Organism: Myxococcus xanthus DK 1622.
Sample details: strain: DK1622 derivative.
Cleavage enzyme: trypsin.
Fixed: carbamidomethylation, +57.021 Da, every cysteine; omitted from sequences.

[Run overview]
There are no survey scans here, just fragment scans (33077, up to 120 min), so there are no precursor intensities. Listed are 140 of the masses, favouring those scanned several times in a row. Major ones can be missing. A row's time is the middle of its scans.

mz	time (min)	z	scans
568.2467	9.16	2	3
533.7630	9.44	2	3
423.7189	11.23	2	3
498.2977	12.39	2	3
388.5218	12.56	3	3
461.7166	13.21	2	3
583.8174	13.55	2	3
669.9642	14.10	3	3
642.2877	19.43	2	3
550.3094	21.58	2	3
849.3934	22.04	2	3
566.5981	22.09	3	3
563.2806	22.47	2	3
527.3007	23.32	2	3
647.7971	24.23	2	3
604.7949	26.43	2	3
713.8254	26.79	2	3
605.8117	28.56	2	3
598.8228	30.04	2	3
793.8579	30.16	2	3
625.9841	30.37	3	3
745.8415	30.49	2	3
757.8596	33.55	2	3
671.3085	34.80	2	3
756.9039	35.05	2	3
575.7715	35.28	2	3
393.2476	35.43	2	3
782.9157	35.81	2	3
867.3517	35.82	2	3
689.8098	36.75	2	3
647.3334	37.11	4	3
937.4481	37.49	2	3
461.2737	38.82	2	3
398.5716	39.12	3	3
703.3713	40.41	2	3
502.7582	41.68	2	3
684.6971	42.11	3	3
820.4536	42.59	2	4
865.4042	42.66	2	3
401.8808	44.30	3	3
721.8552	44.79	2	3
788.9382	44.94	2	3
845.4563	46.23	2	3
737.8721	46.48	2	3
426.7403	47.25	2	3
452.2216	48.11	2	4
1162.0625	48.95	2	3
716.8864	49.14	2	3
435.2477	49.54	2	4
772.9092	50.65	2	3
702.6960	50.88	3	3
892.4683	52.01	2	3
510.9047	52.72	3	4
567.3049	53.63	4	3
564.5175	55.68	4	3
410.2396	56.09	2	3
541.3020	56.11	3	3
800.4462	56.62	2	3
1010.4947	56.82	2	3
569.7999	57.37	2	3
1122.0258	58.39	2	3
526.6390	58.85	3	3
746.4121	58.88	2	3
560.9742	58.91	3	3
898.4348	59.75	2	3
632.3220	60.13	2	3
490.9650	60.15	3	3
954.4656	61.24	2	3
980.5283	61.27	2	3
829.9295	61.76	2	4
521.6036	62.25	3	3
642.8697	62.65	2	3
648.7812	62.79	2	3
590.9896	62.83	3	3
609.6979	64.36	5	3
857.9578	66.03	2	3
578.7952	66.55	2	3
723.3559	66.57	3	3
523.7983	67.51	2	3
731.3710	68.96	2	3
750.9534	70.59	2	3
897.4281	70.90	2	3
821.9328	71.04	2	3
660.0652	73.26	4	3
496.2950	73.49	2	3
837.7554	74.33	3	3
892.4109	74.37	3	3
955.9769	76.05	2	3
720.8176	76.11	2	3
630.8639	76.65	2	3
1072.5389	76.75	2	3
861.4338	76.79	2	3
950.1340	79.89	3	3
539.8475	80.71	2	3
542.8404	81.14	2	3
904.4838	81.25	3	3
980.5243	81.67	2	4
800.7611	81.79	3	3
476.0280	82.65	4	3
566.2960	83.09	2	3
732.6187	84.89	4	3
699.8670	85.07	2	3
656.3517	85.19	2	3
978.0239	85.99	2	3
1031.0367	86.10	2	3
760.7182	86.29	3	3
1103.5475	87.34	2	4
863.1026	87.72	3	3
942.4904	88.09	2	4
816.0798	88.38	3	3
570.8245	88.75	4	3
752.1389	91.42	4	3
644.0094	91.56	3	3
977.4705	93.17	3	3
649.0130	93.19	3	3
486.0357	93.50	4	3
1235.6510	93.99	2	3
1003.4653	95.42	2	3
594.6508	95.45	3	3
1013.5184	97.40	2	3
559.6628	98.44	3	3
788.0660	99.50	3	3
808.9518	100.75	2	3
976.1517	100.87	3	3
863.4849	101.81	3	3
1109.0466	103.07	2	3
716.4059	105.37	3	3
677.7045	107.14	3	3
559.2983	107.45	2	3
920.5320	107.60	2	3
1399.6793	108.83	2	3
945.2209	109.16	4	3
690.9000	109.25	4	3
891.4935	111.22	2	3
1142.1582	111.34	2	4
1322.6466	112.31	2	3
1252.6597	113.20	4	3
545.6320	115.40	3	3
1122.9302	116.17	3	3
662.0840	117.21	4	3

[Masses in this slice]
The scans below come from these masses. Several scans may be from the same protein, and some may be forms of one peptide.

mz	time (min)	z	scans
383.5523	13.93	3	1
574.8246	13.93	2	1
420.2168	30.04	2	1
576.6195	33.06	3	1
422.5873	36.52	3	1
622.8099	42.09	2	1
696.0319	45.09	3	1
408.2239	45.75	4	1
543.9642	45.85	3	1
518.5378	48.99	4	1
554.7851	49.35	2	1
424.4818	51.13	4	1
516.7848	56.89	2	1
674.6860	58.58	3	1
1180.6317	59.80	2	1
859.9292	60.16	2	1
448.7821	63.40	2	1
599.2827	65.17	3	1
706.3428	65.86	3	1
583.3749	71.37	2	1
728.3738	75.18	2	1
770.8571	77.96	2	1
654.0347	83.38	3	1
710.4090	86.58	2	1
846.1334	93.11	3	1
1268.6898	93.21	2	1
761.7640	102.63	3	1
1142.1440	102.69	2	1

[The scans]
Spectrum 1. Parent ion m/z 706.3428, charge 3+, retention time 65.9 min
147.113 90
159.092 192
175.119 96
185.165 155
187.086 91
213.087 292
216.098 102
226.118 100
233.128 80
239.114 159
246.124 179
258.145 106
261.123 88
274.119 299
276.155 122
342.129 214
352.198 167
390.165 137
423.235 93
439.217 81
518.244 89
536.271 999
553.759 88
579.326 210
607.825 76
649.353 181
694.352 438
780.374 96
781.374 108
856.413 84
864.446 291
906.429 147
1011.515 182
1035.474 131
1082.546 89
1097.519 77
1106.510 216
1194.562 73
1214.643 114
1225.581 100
ID: THLAGVDPDEAFSQIPYEK
Certainty: confident, 99%
Source protein: Aminopeptidase N (MXAN_5137, Q1D232)
Peaks accounted for: 536.271 [y4], 694.352 [b7], 213.087 [int DP], 864.446 [y7], 1106.510 [b11], 342.129 [int PDE], 579.326 [b6], 1011.515 [y8], 649.353 [y5], 352.198 [b3], 239.114 [b2], 906.429 [b9], 390.165 [int PYE], 1035.474 [b10], 276.155 [y2], 258.145 [y2-H2O], 216.098 [int SQ], 423.235 [b4], 147.113 [y1], 1082.546 [y9], 518.244 [b10^2], 261.123 [int PY], 553.759 [b11^2], 439.217 [y3], 233.128 [int PY-CO], 1194.562 [y10-NH3]

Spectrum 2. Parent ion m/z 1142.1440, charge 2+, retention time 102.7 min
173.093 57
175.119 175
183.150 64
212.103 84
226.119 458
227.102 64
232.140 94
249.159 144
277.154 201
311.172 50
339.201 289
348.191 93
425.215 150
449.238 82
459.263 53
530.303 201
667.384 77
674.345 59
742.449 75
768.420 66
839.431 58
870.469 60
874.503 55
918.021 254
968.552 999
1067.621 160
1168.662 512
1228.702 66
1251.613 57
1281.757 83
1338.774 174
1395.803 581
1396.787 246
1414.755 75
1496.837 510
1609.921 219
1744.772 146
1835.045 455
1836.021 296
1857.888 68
ID: LYATPQLTGGITVPELVAQVGR
Certainty: confident, 99%
Source protein: VWA containing CoxE family protein (MXAN_7357, Q1CVV8)
Peaks accounted for: 968.552 [y9], 1395.803 [y14], 1168.662 [y11], 1496.837 [y15], 226.119 [int PQ], 1835.045 [y18], 339.201 [int PQL], 918.021 [y18^2], 1609.921 [y16], 277.154 [b2], 530.303 [y5], 175.119 [y1], 1338.774 [y13], 1067.621 [y10], 249.159 [a2], 232.140 [y2], 348.191 [b3], 1281.757 [y12], 449.238 [b4], 742.449 [y7], 227.102 [int PE], 870.469 [b8-H2O], 674.345 [b6], 173.093 [int AT], 459.263 [y4]

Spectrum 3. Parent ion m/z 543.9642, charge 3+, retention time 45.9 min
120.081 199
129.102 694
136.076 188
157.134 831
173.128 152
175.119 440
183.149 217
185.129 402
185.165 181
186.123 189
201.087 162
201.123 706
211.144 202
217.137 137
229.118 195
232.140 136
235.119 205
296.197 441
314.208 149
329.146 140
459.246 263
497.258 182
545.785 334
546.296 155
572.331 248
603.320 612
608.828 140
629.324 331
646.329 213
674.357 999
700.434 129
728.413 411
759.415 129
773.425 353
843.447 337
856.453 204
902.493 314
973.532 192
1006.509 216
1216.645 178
ID: VEGKPLYDGVIFHR
Certainty: confident, 99%
Source protein: Peptidyl-prolyl cis-trans isomerase (MXAN_1176, Q1DD37)
Peaks accounted for: 201.123 [a2], 175.119 [y1], 728.413 [y6], 843.447 [y7], 459.246 [y3], 572.331 [y4], 1006.509 [y8], 120.081 [imm. F], 229.118 [b2], 136.076 [imm. Y], 1216.645 [y10], 608.828 [y10^2]
Another precursor seems to contribute: LSLVAGGGGLSR (2+), giving 314.208 [b3], 546.296 [y6], 603.320 [y7], 674.357 [y8], 773.425 [y9]

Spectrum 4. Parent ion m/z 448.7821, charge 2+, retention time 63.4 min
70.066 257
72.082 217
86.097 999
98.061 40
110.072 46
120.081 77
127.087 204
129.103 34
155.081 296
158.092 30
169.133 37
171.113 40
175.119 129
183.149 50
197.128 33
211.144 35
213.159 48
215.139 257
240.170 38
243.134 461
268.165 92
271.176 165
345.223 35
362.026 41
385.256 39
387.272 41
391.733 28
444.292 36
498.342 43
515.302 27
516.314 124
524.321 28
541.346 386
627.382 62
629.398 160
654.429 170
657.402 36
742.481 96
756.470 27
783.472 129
ID: IELPVGLR
Certainty: confident, 99%
Source protein: Aminopeptidase N (MXAN_5137, Q1D232)
Peaks accounted for: 86.097 [imm. L/I], 243.134 [b2], 541.346 [y5], 215.139 [a2], 70.066 [imm. P], 72.082 [imm. V], 654.429 [y6], 271.176 [y5^2], 783.472 [y7], 175.119 [y1], 183.149 [int LP-CO], 171.113 [int GL], 169.133 [int PV-CO], 444.292 [y4], 211.144 [int LP], 345.223 [y3], 197.128 [int PV], 158.092 [y1-NH3], 524.321 [y5-NH3]

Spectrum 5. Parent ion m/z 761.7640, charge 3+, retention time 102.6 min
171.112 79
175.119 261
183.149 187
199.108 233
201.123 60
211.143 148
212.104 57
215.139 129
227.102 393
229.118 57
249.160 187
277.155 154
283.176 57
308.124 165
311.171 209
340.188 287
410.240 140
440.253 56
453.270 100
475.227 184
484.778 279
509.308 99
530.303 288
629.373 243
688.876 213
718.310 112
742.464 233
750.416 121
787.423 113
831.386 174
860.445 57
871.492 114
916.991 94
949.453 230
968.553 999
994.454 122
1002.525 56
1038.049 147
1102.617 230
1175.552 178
The same neutral mass as scan 2, in a different charge state and at about the same time. Recurring here: scan 2's b2, y1, y5, y7 and y9.
ID: LYATPQLTGGITVPELVAQVGR
Certainty: probable, 90%
Source protein: VWA containing CoxE family protein (MXAN_7357, Q1CVV8)
Peaks accounted for: 968.553 [y9], 227.102 [int PE], 530.303 [y5], 340.188 [int PEL], 484.778 [y9^2], 175.119 [y1], 629.373 [y6], 199.108 [int TP], 742.464 [y7], 249.160 [a2], 277.155 [b2], 215.139 [int LT], 871.492 [y8], 787.423 [b7], 171.112 [int GI], 201.123 [int TV], 440.253 [int TPQL], 1002.525 [b10]

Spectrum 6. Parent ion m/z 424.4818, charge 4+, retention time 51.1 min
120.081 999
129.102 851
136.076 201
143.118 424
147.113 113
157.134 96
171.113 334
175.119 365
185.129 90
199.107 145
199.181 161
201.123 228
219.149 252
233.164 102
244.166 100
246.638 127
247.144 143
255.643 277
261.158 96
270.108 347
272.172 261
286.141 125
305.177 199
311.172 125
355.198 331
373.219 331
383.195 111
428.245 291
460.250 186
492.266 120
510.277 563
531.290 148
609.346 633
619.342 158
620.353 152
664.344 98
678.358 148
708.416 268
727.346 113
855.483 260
ID: MKPTPGDIFVVHTPR
Certainty: confident, 99%
Source protein: Hypothetical adventurous gliding motility protein AgmN (agmN, Q1DBP8)
Peaks accounted for: 120.081 [imm. F], 609.346 [y5], 510.277 [y4], 175.119 [y1], 270.108 [int PGD], 171.113 [int PT-CO], 373.219 [y3], 428.245 [y7^2], 255.643 [y4^2], 708.416 [y6], 272.172 [y2], 855.483 [y7], 219.149 [int FV-CO], 305.177 [y5^2], 619.342 [y11^2], 199.107 [int PT], 247.144 [int FV], 246.638 [y4-H2O^2], 286.141 [int GDI], 492.266 [y4-H2O], 727.346 [b7], 383.195 [int PGDI], 233.164 [int IF-CO], 261.158 [int IF]

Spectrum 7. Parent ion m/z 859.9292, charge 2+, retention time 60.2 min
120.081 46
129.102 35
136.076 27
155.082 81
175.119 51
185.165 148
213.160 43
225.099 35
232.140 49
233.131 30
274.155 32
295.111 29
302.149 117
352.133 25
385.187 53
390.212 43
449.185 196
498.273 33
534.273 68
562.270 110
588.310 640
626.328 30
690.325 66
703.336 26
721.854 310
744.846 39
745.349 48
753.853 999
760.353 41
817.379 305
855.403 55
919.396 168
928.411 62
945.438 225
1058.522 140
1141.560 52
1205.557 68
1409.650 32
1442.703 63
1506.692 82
ID: VIPGFM(ox)IQGGDPTGTGR
Certainty: confident, 99%
Source protein: Peptidyl-prolyl cis-trans isomerase (MXAN_1176, Q1DD37)
Peaks accounted for: 753.853 [y15^2], 588.310 [y6], 721.854 [y15-CH4SO^2], 817.379 [y9], 945.438 [y10], 449.185 [int PGFM(ox)], 185.165 [a2], 1058.522 [y11], 302.149 [int PGF], 562.270 [int PGFM(ox)I], 1506.692 [y15], 155.082 [int PG], 1205.557 [y12], 690.325 [int PGFM(ox)IQ], 1442.703 [y15-CH4SO], 928.411 [y10-NH3], 1141.560 [y12-CH4SO], 175.119 [y1], 232.140 [y2], 745.349 [y15-H2O^2 M+1], 120.081 [imm. F], 213.160 [b2], 390.212 [y4], 760.353 [y8], 744.846 [y15-H2O^2], 1409.650 [y14], 295.111 [int FM(ox)], 703.336 [y7], 352.133 [int GFM(ox)]

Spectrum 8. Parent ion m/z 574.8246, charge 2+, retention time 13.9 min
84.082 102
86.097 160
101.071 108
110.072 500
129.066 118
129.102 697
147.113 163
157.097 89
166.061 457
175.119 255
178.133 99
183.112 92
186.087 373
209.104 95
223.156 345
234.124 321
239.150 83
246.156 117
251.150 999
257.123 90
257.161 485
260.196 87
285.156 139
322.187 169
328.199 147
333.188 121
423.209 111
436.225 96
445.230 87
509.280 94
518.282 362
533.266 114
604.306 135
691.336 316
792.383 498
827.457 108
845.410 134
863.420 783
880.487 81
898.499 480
ID: LHAEVTHTLK
Certainty: confident, 99%
Source protein: Aminopeptidase N (MXAN_5137, Q1D232)
Peaks accounted for: 251.150 [b2], 129.102 [y1-H2O], 110.072 [imm. H], 898.499 [y8], 518.282 [y9^2], 223.156 [a2], 322.187 [b3], 147.113 [y1], 86.097 [imm. L/I], 827.457 [y7], 84.082 [imm. K-NH3], 436.225 [b8-H2O^2], 509.280 [y9-H2O^2], 260.196 [y2], 445.230 [b8^2], 880.487 [y8-H2O]

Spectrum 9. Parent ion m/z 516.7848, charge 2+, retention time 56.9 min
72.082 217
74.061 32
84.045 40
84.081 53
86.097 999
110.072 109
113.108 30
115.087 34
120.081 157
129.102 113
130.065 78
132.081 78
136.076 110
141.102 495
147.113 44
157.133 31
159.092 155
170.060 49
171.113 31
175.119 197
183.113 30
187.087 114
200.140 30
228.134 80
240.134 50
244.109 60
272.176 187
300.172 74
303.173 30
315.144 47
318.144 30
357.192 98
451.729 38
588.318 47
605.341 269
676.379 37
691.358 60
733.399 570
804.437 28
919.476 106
ID: IWGAPGYLR
Certainty: confident, 99%
Source protein: Hypothetical adventurous gliding motility protein AgmN (agmN, Q1DBP8)
Peaks accounted for: 86.097 [imm. L/I], 733.399 [y7], 605.341 [y5], 175.119 [y1], 272.176 [a2], 159.092 [imm. W], 136.076 [imm. Y], 919.476 [y8], 357.192 [b3], 300.172 [b2], 244.109 [int WG], 315.144 [int WGA], 588.318 [y5-NH3], 451.729 [y8-NH3^2], 676.379 [y6], 318.144 [int PGY], 303.173 [y5^2]

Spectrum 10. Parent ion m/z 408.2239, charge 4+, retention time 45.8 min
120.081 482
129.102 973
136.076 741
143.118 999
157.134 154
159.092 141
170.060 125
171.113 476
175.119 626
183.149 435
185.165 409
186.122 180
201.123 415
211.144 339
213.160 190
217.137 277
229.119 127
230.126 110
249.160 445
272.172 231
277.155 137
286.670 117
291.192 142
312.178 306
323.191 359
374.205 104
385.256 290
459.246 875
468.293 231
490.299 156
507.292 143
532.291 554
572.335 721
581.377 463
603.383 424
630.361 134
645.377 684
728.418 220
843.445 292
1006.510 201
The same neutral mass as scan 3, in a different charge state and at about the same time. Shared peaks include scan 3's b2, y1, y3, y4, y6, y7 and y8.
ID: VEGKPLYDGVIFHR
Certainty: confident, 99%
Source protein: Peptidyl-prolyl cis-trans isomerase (MXAN_1176, Q1DD37)
Peaks accounted for: 459.246 [y3], 136.076 [imm. Y], 572.335 [y4], 175.119 [y1], 120.081 [imm. F], 201.123 [a2], 312.178 [y2], 843.445 [y7], 728.418 [y6], 1006.510 [y8], 229.119 [b2], 286.670 [y4^2], 230.126 [y3^2], 374.205 [int PLY]

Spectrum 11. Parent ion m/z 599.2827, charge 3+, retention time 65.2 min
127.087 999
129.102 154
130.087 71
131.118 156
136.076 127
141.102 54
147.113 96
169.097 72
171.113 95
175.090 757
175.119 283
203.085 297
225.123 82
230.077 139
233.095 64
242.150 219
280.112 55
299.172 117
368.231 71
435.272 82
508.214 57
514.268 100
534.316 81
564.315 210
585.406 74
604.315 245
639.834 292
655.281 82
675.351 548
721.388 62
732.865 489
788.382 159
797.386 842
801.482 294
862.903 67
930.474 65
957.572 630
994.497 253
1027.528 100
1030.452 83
ID: AMEDAAGRPAFDEFLR
Certainty: probable, 90%
Source protein: Aminopeptidase N (MXAN_5137, Q1D232)
Peaks accounted for: 797.386 [y14^2], 175.090 [a2], 675.351 [y12^2], 732.865 [y13^2], 203.085 [b2], 639.834 [y11^2], 175.119 [y1], 994.497 [y8], 604.315 [y10^2], 564.315 [y4], 788.382 [y14-H2O^2], 435.272 [y3], 169.097 [int PA], 862.903 [y15^2], 141.102 [int PA-CO]

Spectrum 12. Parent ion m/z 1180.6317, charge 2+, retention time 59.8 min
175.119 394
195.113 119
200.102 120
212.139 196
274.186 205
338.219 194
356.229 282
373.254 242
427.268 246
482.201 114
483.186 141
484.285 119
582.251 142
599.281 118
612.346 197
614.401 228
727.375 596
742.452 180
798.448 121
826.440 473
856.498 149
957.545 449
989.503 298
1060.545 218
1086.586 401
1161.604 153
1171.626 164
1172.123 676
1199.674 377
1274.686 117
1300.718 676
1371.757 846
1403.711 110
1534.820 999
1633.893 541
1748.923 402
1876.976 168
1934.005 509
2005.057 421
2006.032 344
ID: KVQAGQDVYATLETNQGAIVVR
Certainty: confident, 99%
Source protein: Peptidyl-prolyl cis-trans isomerase (MXAN_1176, Q1DD37)
Peaks accounted for: 1534.820 [y14], 1371.757 [y13], 1172.123 [precursor-NH3^2], 1300.718 [y12], 727.375 [b7], 1633.893 [y15], 1934.005 [y18], 826.440 [b8], 957.545 [y9], 2005.057 [y19], 1748.923 [y16], 1086.586 [y10], 175.119 [y1], 1199.674 [y11], 989.503 [b9], 356.229 [b3], 427.268 [b4], 373.254 [y3], 614.401 [y6], 1060.545 [b10], 274.186 [y2], 612.346 [b6], 338.219 [b3-H2O], 742.452 [y7], 1876.976 [y17], 1171.626 [precursor-H2O^2], 1161.604 [b11], 856.498 [y8], 798.448 [a8], 200.102 [int QA], 484.285 [b5], 1274.686 [b12], 1403.711 [b13]

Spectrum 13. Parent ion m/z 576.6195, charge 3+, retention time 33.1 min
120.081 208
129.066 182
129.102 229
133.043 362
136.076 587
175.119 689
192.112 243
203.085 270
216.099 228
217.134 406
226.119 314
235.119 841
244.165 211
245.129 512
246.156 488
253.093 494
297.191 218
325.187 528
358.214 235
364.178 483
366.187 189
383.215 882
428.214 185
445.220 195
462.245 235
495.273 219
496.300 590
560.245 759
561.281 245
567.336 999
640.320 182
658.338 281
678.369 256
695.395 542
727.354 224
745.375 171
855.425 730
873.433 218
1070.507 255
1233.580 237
ID: HPFLYSQCQAIHAR
Certainty: confident, 99%
Source protein: Aminopeptidase N (MXAN_5137, Q1D232)
Peaks accounted for: 567.336 [y5], 383.215 [y3], 235.119 [b2], 855.425 [y7], 175.119 [y1], 496.300 [y4], 136.076 [imm. Y], 695.395 [y6], 245.129 [int PF], 246.156 [y2], 364.178 [b3-H2O], 217.134 [int PF-CO], 133.043 [imm. C(cam)], 658.338 [b5], 678.369 [y6-NH3], 1070.507 [y9], 192.112 [y3^2], 1233.580 [y10], 358.214 [int PFL], 216.099 [int SQ], 727.354 [b6-H2O], 495.273 [b4], 873.433 [b7], 120.081 [imm. F], 366.187 [y3-NH3], 428.214 [y7^2], 640.320 [b5-H2O], 745.375 [b6]

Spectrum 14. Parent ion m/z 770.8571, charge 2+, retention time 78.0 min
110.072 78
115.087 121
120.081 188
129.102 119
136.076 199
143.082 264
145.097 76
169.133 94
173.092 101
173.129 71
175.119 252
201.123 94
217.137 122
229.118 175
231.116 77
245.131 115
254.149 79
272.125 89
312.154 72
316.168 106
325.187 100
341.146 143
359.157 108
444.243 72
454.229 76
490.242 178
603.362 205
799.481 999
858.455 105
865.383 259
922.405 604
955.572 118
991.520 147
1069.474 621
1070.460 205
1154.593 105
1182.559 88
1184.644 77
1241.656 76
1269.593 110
ID: AAESLFGPYDWER
Certainty: confident, 99%
Source protein: Aminopeptidase N (MXAN_5137, Q1D232)
Peaks accounted for: 1069.474 [y8], 922.405 [y7], 143.082 [b2], 865.383 [y6], 175.119 [y1], 136.076 [imm. Y], 120.081 [imm. F], 490.242 [y3], 341.146 [b4-H2O], 115.087 [a2], 1269.593 [y10], 359.157 [b4], 201.123 [int SL], 272.125 [b3], 1182.559 [y9], 454.229 [b5-H2O], 173.129 [int SL-CO]

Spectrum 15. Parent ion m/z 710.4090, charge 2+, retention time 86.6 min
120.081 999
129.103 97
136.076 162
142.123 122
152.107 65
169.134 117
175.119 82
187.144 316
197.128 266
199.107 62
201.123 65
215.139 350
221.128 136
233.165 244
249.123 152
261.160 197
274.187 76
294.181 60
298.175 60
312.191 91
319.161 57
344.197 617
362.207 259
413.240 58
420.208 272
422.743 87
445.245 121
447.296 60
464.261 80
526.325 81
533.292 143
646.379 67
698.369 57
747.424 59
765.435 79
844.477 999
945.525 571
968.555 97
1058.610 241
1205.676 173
ID: LTFLTPTLITGDK
Certainty: confident, 99%
Source protein: Aminopeptidase N (MXAN_5137, Q1D232)
Peaks accounted for: 120.081 [imm. F], 844.477 [y8], 344.197 [b3-H2O], 945.525 [y9], 215.139 [b2], 187.144 [a2], 420.208 [y4], 197.128 [b2-H2O], 362.207 [b3], 233.165 [int FL-CO], 1058.610 [y10], 261.160 [int FL], 1205.676 [y11], 249.123 [int TF], 533.292 [y5], 221.128 [int TF-CO], 129.103 [y1-H2O], 312.191 [int LTP], 422.743 [y8^2], 526.325 [int PTLIT], 464.261 [y9-H2O^2], 646.379 [y6], 199.107 [int TP], 294.181 [int LTP-H2O], 747.424 [y7], 413.240 [int LTPT], 319.161 [y3]

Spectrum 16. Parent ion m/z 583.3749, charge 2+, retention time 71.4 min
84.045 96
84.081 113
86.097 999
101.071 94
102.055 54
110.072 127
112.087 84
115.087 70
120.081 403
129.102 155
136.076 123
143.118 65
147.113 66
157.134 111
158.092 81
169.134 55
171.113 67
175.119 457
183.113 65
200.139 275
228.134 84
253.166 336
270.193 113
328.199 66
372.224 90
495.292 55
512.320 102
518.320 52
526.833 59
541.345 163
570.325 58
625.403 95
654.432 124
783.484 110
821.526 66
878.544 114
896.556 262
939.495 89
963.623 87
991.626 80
Relative to scan 4, the neutral mass is about 269.19 Da heavier. Shared peaks include that scan's y1, y5 and y6. Shifted by that mass: that scan's b2 to 512.320 (b4 here).
ID: LRIELPVGLR
Certainty: confident, 99%
Source protein: Aminopeptidase N (MXAN_5137, Q1D232)
Peaks accounted for: 86.097 [imm. L/I], 175.119 [y1], 253.166 [b2-NH3], 896.556 [y8], 541.345 [y5], 654.432 [y6], 878.544 [b8], 270.193 [b2], 512.320 [b4], 84.045 [imm. E-H2O], 625.403 [b5], 112.087 [imm. R-NH3], 158.092 [y1-NH3], 991.626 [b9], 171.113 [int GL], 328.199 [y3-NH3], 821.526 [b7], 143.118 [int GL-CO], 526.833 [y9^2], 495.292 [b4-NH3], 102.055 [imm. E], 518.320 [y9-NH3^2]

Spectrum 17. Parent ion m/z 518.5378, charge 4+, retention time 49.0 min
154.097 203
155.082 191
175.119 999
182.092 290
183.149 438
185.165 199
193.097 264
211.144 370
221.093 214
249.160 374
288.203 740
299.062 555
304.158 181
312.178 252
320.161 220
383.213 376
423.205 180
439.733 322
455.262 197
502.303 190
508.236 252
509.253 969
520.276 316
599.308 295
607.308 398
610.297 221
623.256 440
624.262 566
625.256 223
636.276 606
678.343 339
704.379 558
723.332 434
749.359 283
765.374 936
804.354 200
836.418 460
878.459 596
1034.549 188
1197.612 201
ID: MKYLKPLYGVLSASHAHR
Certainty: confident, 99%
Source protein: Aminopeptidase N (MXAN_5137, Q1D232)
Peaks accounted for: 175.119 [y1], 765.374 [y7], 878.459 [y8], 704.379 [y13^2], 183.149 [int PL-CO], 607.308 [y5], 383.213 [y3], 211.144 [int PL], 678.343 [y6], 439.733 [y8^2], 520.276 [y4], 599.308 [y11^2], 193.097 [int YG-CO], 312.178 [y2], 320.161 [int YGV], 221.093 [int YG], 1197.612 [y11], 502.303 [int YLKP], 1034.549 [y10], 304.158 [y5^2], 423.205 [b3]

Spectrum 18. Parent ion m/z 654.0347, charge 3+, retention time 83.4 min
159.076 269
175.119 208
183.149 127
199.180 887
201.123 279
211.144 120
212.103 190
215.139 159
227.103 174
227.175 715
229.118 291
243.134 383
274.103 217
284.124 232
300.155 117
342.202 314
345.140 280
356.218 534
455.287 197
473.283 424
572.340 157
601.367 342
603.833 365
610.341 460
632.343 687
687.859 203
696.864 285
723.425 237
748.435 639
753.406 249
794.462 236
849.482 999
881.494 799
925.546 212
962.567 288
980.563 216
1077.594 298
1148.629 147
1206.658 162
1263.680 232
ID: ILEVLEGPEVSALHGALGR
Certainty: confident, 99%
Source protein: Aminopeptidase N (MXAN_5137, Q1D232)
Peaks accounted for: 199.180 [a2], 881.494 [y9], 227.175 [b2], 632.343 [y13^2], 356.218 [b3], 610.341 [y6], 473.283 [y5], 243.134 [int LE], 603.833 [y12^2], 342.202 [int LEV], 229.118 [int EV], 696.864 [y14^2], 201.123 [int EV-CO], 159.076 [int SA], 753.406 [y15^2], 723.425 [y7], 794.462 [y8], 1263.680 [y13], 284.124 [int EGP], 980.563 [y10], 175.119 [y1], 687.859 [y14-H2O^2], 455.287 [b4], 227.103 [int PE], 1206.658 [y12], 215.139 [int LE-CO], 1148.629 [b11-H2O], 300.155 [int LEG]

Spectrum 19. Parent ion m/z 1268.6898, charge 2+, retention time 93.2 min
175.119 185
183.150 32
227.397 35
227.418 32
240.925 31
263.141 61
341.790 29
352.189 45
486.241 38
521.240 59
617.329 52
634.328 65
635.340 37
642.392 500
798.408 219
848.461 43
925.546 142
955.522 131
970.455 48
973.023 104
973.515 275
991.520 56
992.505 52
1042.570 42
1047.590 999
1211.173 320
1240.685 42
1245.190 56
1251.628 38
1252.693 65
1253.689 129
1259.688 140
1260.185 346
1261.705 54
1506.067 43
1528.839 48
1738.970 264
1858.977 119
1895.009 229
ID: DVIDAAGRPLPYILSPSEPILGSR
Certainty: probable, 90%
Source protein: Aminopeptidase N (MXAN_5137, Q1D232)
Peaks accounted for: 1047.590 [y20^2], 642.392 [y6], 1260.185 [precursor-NH3^2], 1211.173 [y23^2], 1738.970 [y16], 1895.009 [b18], 798.408 [b8], 175.119 [y1], 1259.688 [precursor-H2O^2], 955.522 [y9], 991.520 [b10-NH3], 1528.839 [y14], 1042.570 [y10], 1251.628 [b12-NH3]

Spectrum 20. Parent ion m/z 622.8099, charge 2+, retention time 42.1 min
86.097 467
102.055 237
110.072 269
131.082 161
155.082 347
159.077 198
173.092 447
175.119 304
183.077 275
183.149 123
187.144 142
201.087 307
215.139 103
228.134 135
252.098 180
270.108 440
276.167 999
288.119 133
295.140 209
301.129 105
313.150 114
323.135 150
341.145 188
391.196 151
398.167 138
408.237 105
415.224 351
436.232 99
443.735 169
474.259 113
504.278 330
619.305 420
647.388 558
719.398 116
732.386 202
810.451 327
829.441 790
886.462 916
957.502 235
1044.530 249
ID: EASAGPLDLDTR
Certainty: confident, 99%
Source protein: Aminopeptidase N (MXAN_5137, Q1D232)
Peaks accounted for: 276.167 [y2], 886.462 [y8], 829.441 [y7], 86.097 [imm. L/I], 173.092 [a2], 270.108 [b3-H2O], 619.305 [y5], 415.224 [y7^2], 155.082 [int GP], 504.278 [y4], 201.087 [b2], 175.119 [y1], 183.077 [b2-H2O], 1044.530 [y10], 102.055 [a1], 957.502 [y9], 732.386 [y6], 159.077 [int AS], 341.145 [b4-H2O], 443.735 [y8^2], 131.082 [int AS-CO], 391.196 [y3], 398.167 [b5-H2O], 288.119 [b3], 313.150 [int SAGP]

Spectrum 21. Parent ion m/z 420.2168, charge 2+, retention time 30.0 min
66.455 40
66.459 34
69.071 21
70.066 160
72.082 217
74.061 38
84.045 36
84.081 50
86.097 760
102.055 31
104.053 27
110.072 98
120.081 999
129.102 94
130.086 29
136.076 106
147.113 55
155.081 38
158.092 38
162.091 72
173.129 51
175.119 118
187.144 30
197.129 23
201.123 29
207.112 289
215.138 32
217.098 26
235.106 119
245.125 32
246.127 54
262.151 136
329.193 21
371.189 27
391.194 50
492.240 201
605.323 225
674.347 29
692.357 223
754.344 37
ID: FSLTESR
Certainty: confident, 99%
Source protein: Aminopeptidase N (MXAN_5137, Q1D232)
Peaks accounted for: 120.081 [imm. F], 86.097 [imm. L/I], 207.112 [a2], 605.323 [y5], 692.357 [y6], 492.240 [y4], 262.151 [y2], 235.106 [b2], 175.119 [y1], 173.129 [int SL-CO], 391.194 [y3], 74.061 [imm. T], 158.092 [y1-NH3], 84.045 [imm. E-H2O], 215.138 [int LT], 245.125 [y2-NH3], 102.055 [imm. E], 187.144 [int LT-CO], 674.347 [y6-H2O], 201.123 [int SL], 217.098 [b2-H2O], 197.129 [int LT-H2O]

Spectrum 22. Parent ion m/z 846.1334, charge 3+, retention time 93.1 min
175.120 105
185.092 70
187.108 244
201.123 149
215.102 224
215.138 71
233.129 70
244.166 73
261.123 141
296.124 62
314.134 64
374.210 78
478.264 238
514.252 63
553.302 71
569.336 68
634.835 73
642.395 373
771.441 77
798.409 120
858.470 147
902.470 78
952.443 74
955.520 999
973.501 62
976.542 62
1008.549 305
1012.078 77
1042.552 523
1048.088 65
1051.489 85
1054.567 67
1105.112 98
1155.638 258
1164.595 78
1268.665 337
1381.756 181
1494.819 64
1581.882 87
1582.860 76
Same neutral mass as scan 19, at another charge and at about the same time. Recurring here: that scan's b8, y1, y6, y9 and y10.
ID: DVIDAAGRPLPYILSPSEPILGSR
Certainty: confident, 99%
Source protein: Aminopeptidase N (MXAN_5137, Q1D232)
Peaks accounted for: 955.520 [y9], 1042.552 [y10], 642.395 [y6], 1268.665 [b12], 1008.549 [b10], 1155.638 [y11], 187.108 [a2], 478.264 [y9^2], 215.102 [b2], 1381.756 [b13], 201.123 [int LS], 858.470 [y8], 261.123 [int PY], 798.409 [b8], 175.120 [y1], 1105.112 [y21^2], 1581.882 [b15], 374.210 [int LPY], 771.441 [y7], 1012.078 [y19^2], 634.835 [b12^2], 553.302 [b11^2], 185.092 [int SP], 233.129 [int PY-CO], 1494.819 [b14], 314.134 [int PSE], 514.252 [b5], 976.542 [y18^2], 296.124 [int PSE-H2O]

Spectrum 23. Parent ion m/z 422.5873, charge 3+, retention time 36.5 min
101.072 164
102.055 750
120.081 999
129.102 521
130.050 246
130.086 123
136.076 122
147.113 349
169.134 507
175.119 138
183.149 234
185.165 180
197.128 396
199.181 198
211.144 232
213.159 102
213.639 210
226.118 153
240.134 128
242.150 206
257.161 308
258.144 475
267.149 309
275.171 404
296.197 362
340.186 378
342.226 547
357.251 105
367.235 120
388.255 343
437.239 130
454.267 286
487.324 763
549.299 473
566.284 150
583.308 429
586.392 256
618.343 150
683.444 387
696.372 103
ID: DKPLEPVVIQK
Certainty: confident, 99%
Source protein: Peptidyl-prolyl cis-trans isomerase (MXAN_1176, Q1DD37)
Peaks accounted for: 487.324 [y4], 102.055 [imm. E], 342.226 [y6^2], 129.102 [y1-H2O], 258.144 [y2-NH3], 583.308 [b5], 275.171 [y2], 683.444 [y6], 340.186 [int PLE], 296.197 [int PVV], 147.113 [y1], 388.255 [y3], 257.161 [y2-H2O], 454.267 [b4], 586.392 [y5], 101.072 [imm. Q], 226.118 [b2-H2O], 566.284 [b5-NH3], 437.239 [b4-NH3], 130.086 [y1-NH3]

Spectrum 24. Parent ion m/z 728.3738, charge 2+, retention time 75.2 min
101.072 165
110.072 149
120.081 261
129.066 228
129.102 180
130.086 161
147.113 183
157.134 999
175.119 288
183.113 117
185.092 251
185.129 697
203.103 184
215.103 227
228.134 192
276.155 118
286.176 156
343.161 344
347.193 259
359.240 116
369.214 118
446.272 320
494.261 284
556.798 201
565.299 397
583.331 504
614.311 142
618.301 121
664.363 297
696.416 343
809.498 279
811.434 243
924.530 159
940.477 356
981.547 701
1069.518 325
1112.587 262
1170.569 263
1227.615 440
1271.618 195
ID: ALTTEEFVAFAEK
Certainty: confident, 99%
Source protein: Aminopeptidase N (MXAN_5137, Q1D232)
Peaks accounted for: 157.134 [a2], 185.129 [b2], 565.299 [y5], 940.477 [y8], 1069.518 [y9], 664.363 [y6], 494.261 [y4], 1170.569 [y10], 120.081 [imm. F], 347.193 [y3], 185.092 [int TT-H2O], 811.434 [y7], 1271.618 [y11], 203.103 [int TT], 147.113 [y1], 129.102 [y1-H2O], 130.086 [y1-NH3], 286.176 [b3], 369.214 [b4-H2O], 276.155 [y2]

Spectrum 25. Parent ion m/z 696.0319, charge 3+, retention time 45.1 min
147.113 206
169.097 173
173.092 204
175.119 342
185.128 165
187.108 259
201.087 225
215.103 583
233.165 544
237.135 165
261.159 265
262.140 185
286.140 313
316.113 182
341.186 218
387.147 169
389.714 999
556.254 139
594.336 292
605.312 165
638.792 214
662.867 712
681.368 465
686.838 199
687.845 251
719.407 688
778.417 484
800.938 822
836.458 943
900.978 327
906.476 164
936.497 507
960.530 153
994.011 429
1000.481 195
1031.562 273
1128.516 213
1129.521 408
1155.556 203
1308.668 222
ID: VDAEAYLHRPGVPPGAPSPR
Certainty: confident, 99%
Source protein: Aminopeptidase N (MXAN_5137, Q1D232)
Peaks accounted for: 389.714 [y8^2], 836.458 [y16^2], 800.938 [y15^2], 662.867 [y13^2], 719.407 [y14^2], 215.103 [b2], 936.497 [y18^2], 778.417 [y8], 681.368 [y7], 994.011 [y19^2], 175.119 [y1], 900.978 [y17^2], 286.140 [b3], 594.336 [y12^2], 1031.562 [y11], 187.108 [a2], 201.087 [int AE], 1308.668 [b12], 341.186 [y7^2], 173.092 [int AE-CO], 316.113 [int DAE], 169.097 [int AP]

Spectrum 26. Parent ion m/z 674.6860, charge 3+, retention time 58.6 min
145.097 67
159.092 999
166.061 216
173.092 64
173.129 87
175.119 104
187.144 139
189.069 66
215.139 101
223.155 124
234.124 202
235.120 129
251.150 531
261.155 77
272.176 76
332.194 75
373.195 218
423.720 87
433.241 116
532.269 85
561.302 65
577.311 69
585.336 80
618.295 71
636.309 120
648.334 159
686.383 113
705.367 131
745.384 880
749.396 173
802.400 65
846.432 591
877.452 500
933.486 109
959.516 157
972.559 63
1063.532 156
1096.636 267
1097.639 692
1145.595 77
ID: TAPHASALQWLTPSQTAGGK
Certainty: confident, 99%
Source protein: Aminopeptidase N (MXAN_5137, Q1D232)
Peaks accounted for: 159.092 [imm. W], 745.384 [y8], 846.432 [y9], 877.452 [b9], 373.195 [y8^2], 749.396 [b8], 648.334 [y7], 959.516 [y10], 1063.532 [b10], 187.144 [int LT-CO], 235.120 [int PH], 636.309 [b7], 433.241 [y5], 215.139 [int LT], 423.720 [y9^2], 532.269 [b10^2], 261.155 [y3], 1145.595 [y11], 332.194 [y4], 618.295 [b7-H2O], 577.311 [int PHASAL], 145.097 [a2], 561.302 [y6], 173.092 [b2]

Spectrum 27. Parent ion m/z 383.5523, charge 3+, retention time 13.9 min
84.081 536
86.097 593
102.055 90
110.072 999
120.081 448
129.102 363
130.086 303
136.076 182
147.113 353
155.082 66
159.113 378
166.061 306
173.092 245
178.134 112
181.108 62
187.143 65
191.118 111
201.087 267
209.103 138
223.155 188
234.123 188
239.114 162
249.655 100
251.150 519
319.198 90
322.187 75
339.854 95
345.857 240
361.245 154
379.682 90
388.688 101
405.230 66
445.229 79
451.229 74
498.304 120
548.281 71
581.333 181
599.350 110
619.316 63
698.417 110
The same neutral mass as scan 8, in a different charge state and at about the same time. Shared peaks include that scan's b2, b3, b8^2 and y1.
ID: LHAEVTHTLK
Certainty: confident, 99%
Source protein: Aminopeptidase N (MXAN_5137, Q1D232)
Peaks accounted for: 110.072 [imm. H], 86.097 [imm. L/I], 84.081 [imm. K-NH3], 251.150 [b2], 129.102 [y1-H2O], 147.113 [y1], 130.086 [y1-NH3], 201.087 [int AE], 173.092 [int AE-CO], 345.857 [y9^3], 223.155 [a2], 239.114 [int TH], 361.245 [y3], 209.103 [int HA], 498.304 [y4], 599.350 [y5], 698.417 [y6], 249.655 [y4^2], 102.055 [imm. E], 445.229 [b8^2], 322.187 [b3], 451.229 [b4], 405.230 [y7-H2O^2], 181.108 [int HA-CO]

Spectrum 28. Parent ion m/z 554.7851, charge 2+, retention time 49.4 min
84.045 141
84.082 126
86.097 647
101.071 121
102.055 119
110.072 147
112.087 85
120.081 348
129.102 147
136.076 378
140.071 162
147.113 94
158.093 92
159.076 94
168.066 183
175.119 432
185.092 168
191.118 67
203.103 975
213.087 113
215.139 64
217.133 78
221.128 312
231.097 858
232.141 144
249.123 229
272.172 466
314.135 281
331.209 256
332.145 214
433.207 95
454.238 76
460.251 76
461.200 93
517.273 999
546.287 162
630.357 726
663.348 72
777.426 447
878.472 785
ID: TETFLGEVGR
Certainty: confident, 99%
Source protein: Aminopeptidase N (MXAN_5137, Q1D232)
Peaks accounted for: 517.273 [y5], 203.103 [a2], 231.097 [b2], 878.472 [y8], 630.357 [y6], 86.097 [imm. L/I], 777.426 [y7], 175.119 [y1], 120.081 [imm. F], 221.128 [int TF-CO], 314.135 [b3-H2O], 331.209 [y3], 249.123 [int TF], 332.145 [b3], 232.141 [y2], 84.045 [imm. E-H2O], 102.055 [imm. E], 213.087 [b2-H2O], 461.200 [b4-H2O], 158.093 [y1-NH3], 112.087 [imm. R-NH3], 460.251 [y4]

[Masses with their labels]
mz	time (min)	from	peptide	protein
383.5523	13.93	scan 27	LHAEVTHTLK	Aminopeptidase N (Q1D232)
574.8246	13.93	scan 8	LHAEVTHTLK	Aminopeptidase N (Q1D232)
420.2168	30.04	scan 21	FSLTESR	Aminopeptidase N (Q1D232)
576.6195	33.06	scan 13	HPFLYSQCQAIHAR	Aminopeptidase N (Q1D232)
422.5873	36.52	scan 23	DKPLEPVVIQK	Peptidyl-prolyl cis-trans isomerase (Q1DD37)
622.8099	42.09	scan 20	EASAGPLDLDTR	Aminopeptidase N (Q1D232)
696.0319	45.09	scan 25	VDAEAYLHRPGVPPGAPSPR	Aminopeptidase N (Q1D232)
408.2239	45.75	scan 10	VEGKPLYDGVIFHR	Peptidyl-prolyl cis-trans isomerase (Q1DD37)
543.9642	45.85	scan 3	VEGKPLYDGVIFHR	Peptidyl-prolyl cis-trans isomerase (Q1DD37)
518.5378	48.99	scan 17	MKYLKPLYGVLSASHAHR	Aminopeptidase N (Q1D232)
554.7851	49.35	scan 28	TETFLGEVGR	Aminopeptidase N (Q1D232)
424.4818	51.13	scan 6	MKPTPGDIFVVHTPR	agmN
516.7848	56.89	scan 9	IWGAPGYLR	agmN
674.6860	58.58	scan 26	TAPHASALQWLTPSQTAGGK	Aminopeptidase N (Q1D232)
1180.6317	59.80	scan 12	KVQAGQDVYATLETNQGAIVVR	Peptidyl-prolyl cis-trans isomerase (Q1DD37)
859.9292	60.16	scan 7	VIPGFM(ox)IQGGDPTGTGR	Peptidyl-prolyl cis-trans isomerase (Q1DD37)
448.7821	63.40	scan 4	IELPVGLR	Aminopeptidase N (Q1D232)
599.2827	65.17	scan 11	AMEDAAGRPAFDEFLR	Aminopeptidase N (Q1D232)
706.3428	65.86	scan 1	THLAGVDPDEAFSQIPYEK	Aminopeptidase N (Q1D232)
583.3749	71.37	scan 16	LRIELPVGLR	Aminopeptidase N (Q1D232)
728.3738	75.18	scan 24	ALTTEEFVAFAEK	Aminopeptidase N (Q1D232)
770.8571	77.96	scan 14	AAESLFGPYDWER	Aminopeptidase N (Q1D232)
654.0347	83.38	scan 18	ILEVLEGPEVSALHGALGR	Aminopeptidase N (Q1D232)
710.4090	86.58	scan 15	LTFLTPTLITGDK	Aminopeptidase N (Q1D232)
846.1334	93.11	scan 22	DVIDAAGRPLPYILSPSEPILGSR	Aminopeptidase N (Q1D232)
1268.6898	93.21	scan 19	DVIDAAGRPLPYILSPSEPILGSR	Aminopeptidase N (Q1D232)
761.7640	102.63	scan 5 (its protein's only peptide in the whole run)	LYATPQLTGGITVPELVAQVGR	VWA containing CoxE family protein (Q1CVV8) (rests on one peptide)
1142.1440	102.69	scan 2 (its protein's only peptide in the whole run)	LYATPQLTGGITVPELVAQVGR	VWA containing CoxE family protein (Q1CVV8) (rests on one peptide)

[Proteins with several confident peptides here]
- Scans 1, 4, 8, 11, 13, 14, 15, 16, 17, 18, 19, 20, 21, 22, 24, 25, 26, 27 and 28: 17 peptides of Aminopeptidase N (MXAN_5137, Q1D232). These scans cover residues 33-54, 60-93, 101-134, 233-245, 265-277, 318-336, 357-375, 382-397, 407-419, 428-447, 498-504 and 528-555 of its 584 residues.
- Scans 3, 7, 10, 12 and 23: 4 peptides of Peptidyl-prolyl cis-trans isomerase (MXAN_1176, Q1DD37). These scans cover residues 66-87, 119-149 and 225-235 of its 248 residues.
- Scans 6 and 9: 2 peptides of Hypothetical adventurous gliding motility protein AgmN (agmN, Q1DBP8). These scans cover residues 1-15 and 304-312 of its 513 residues.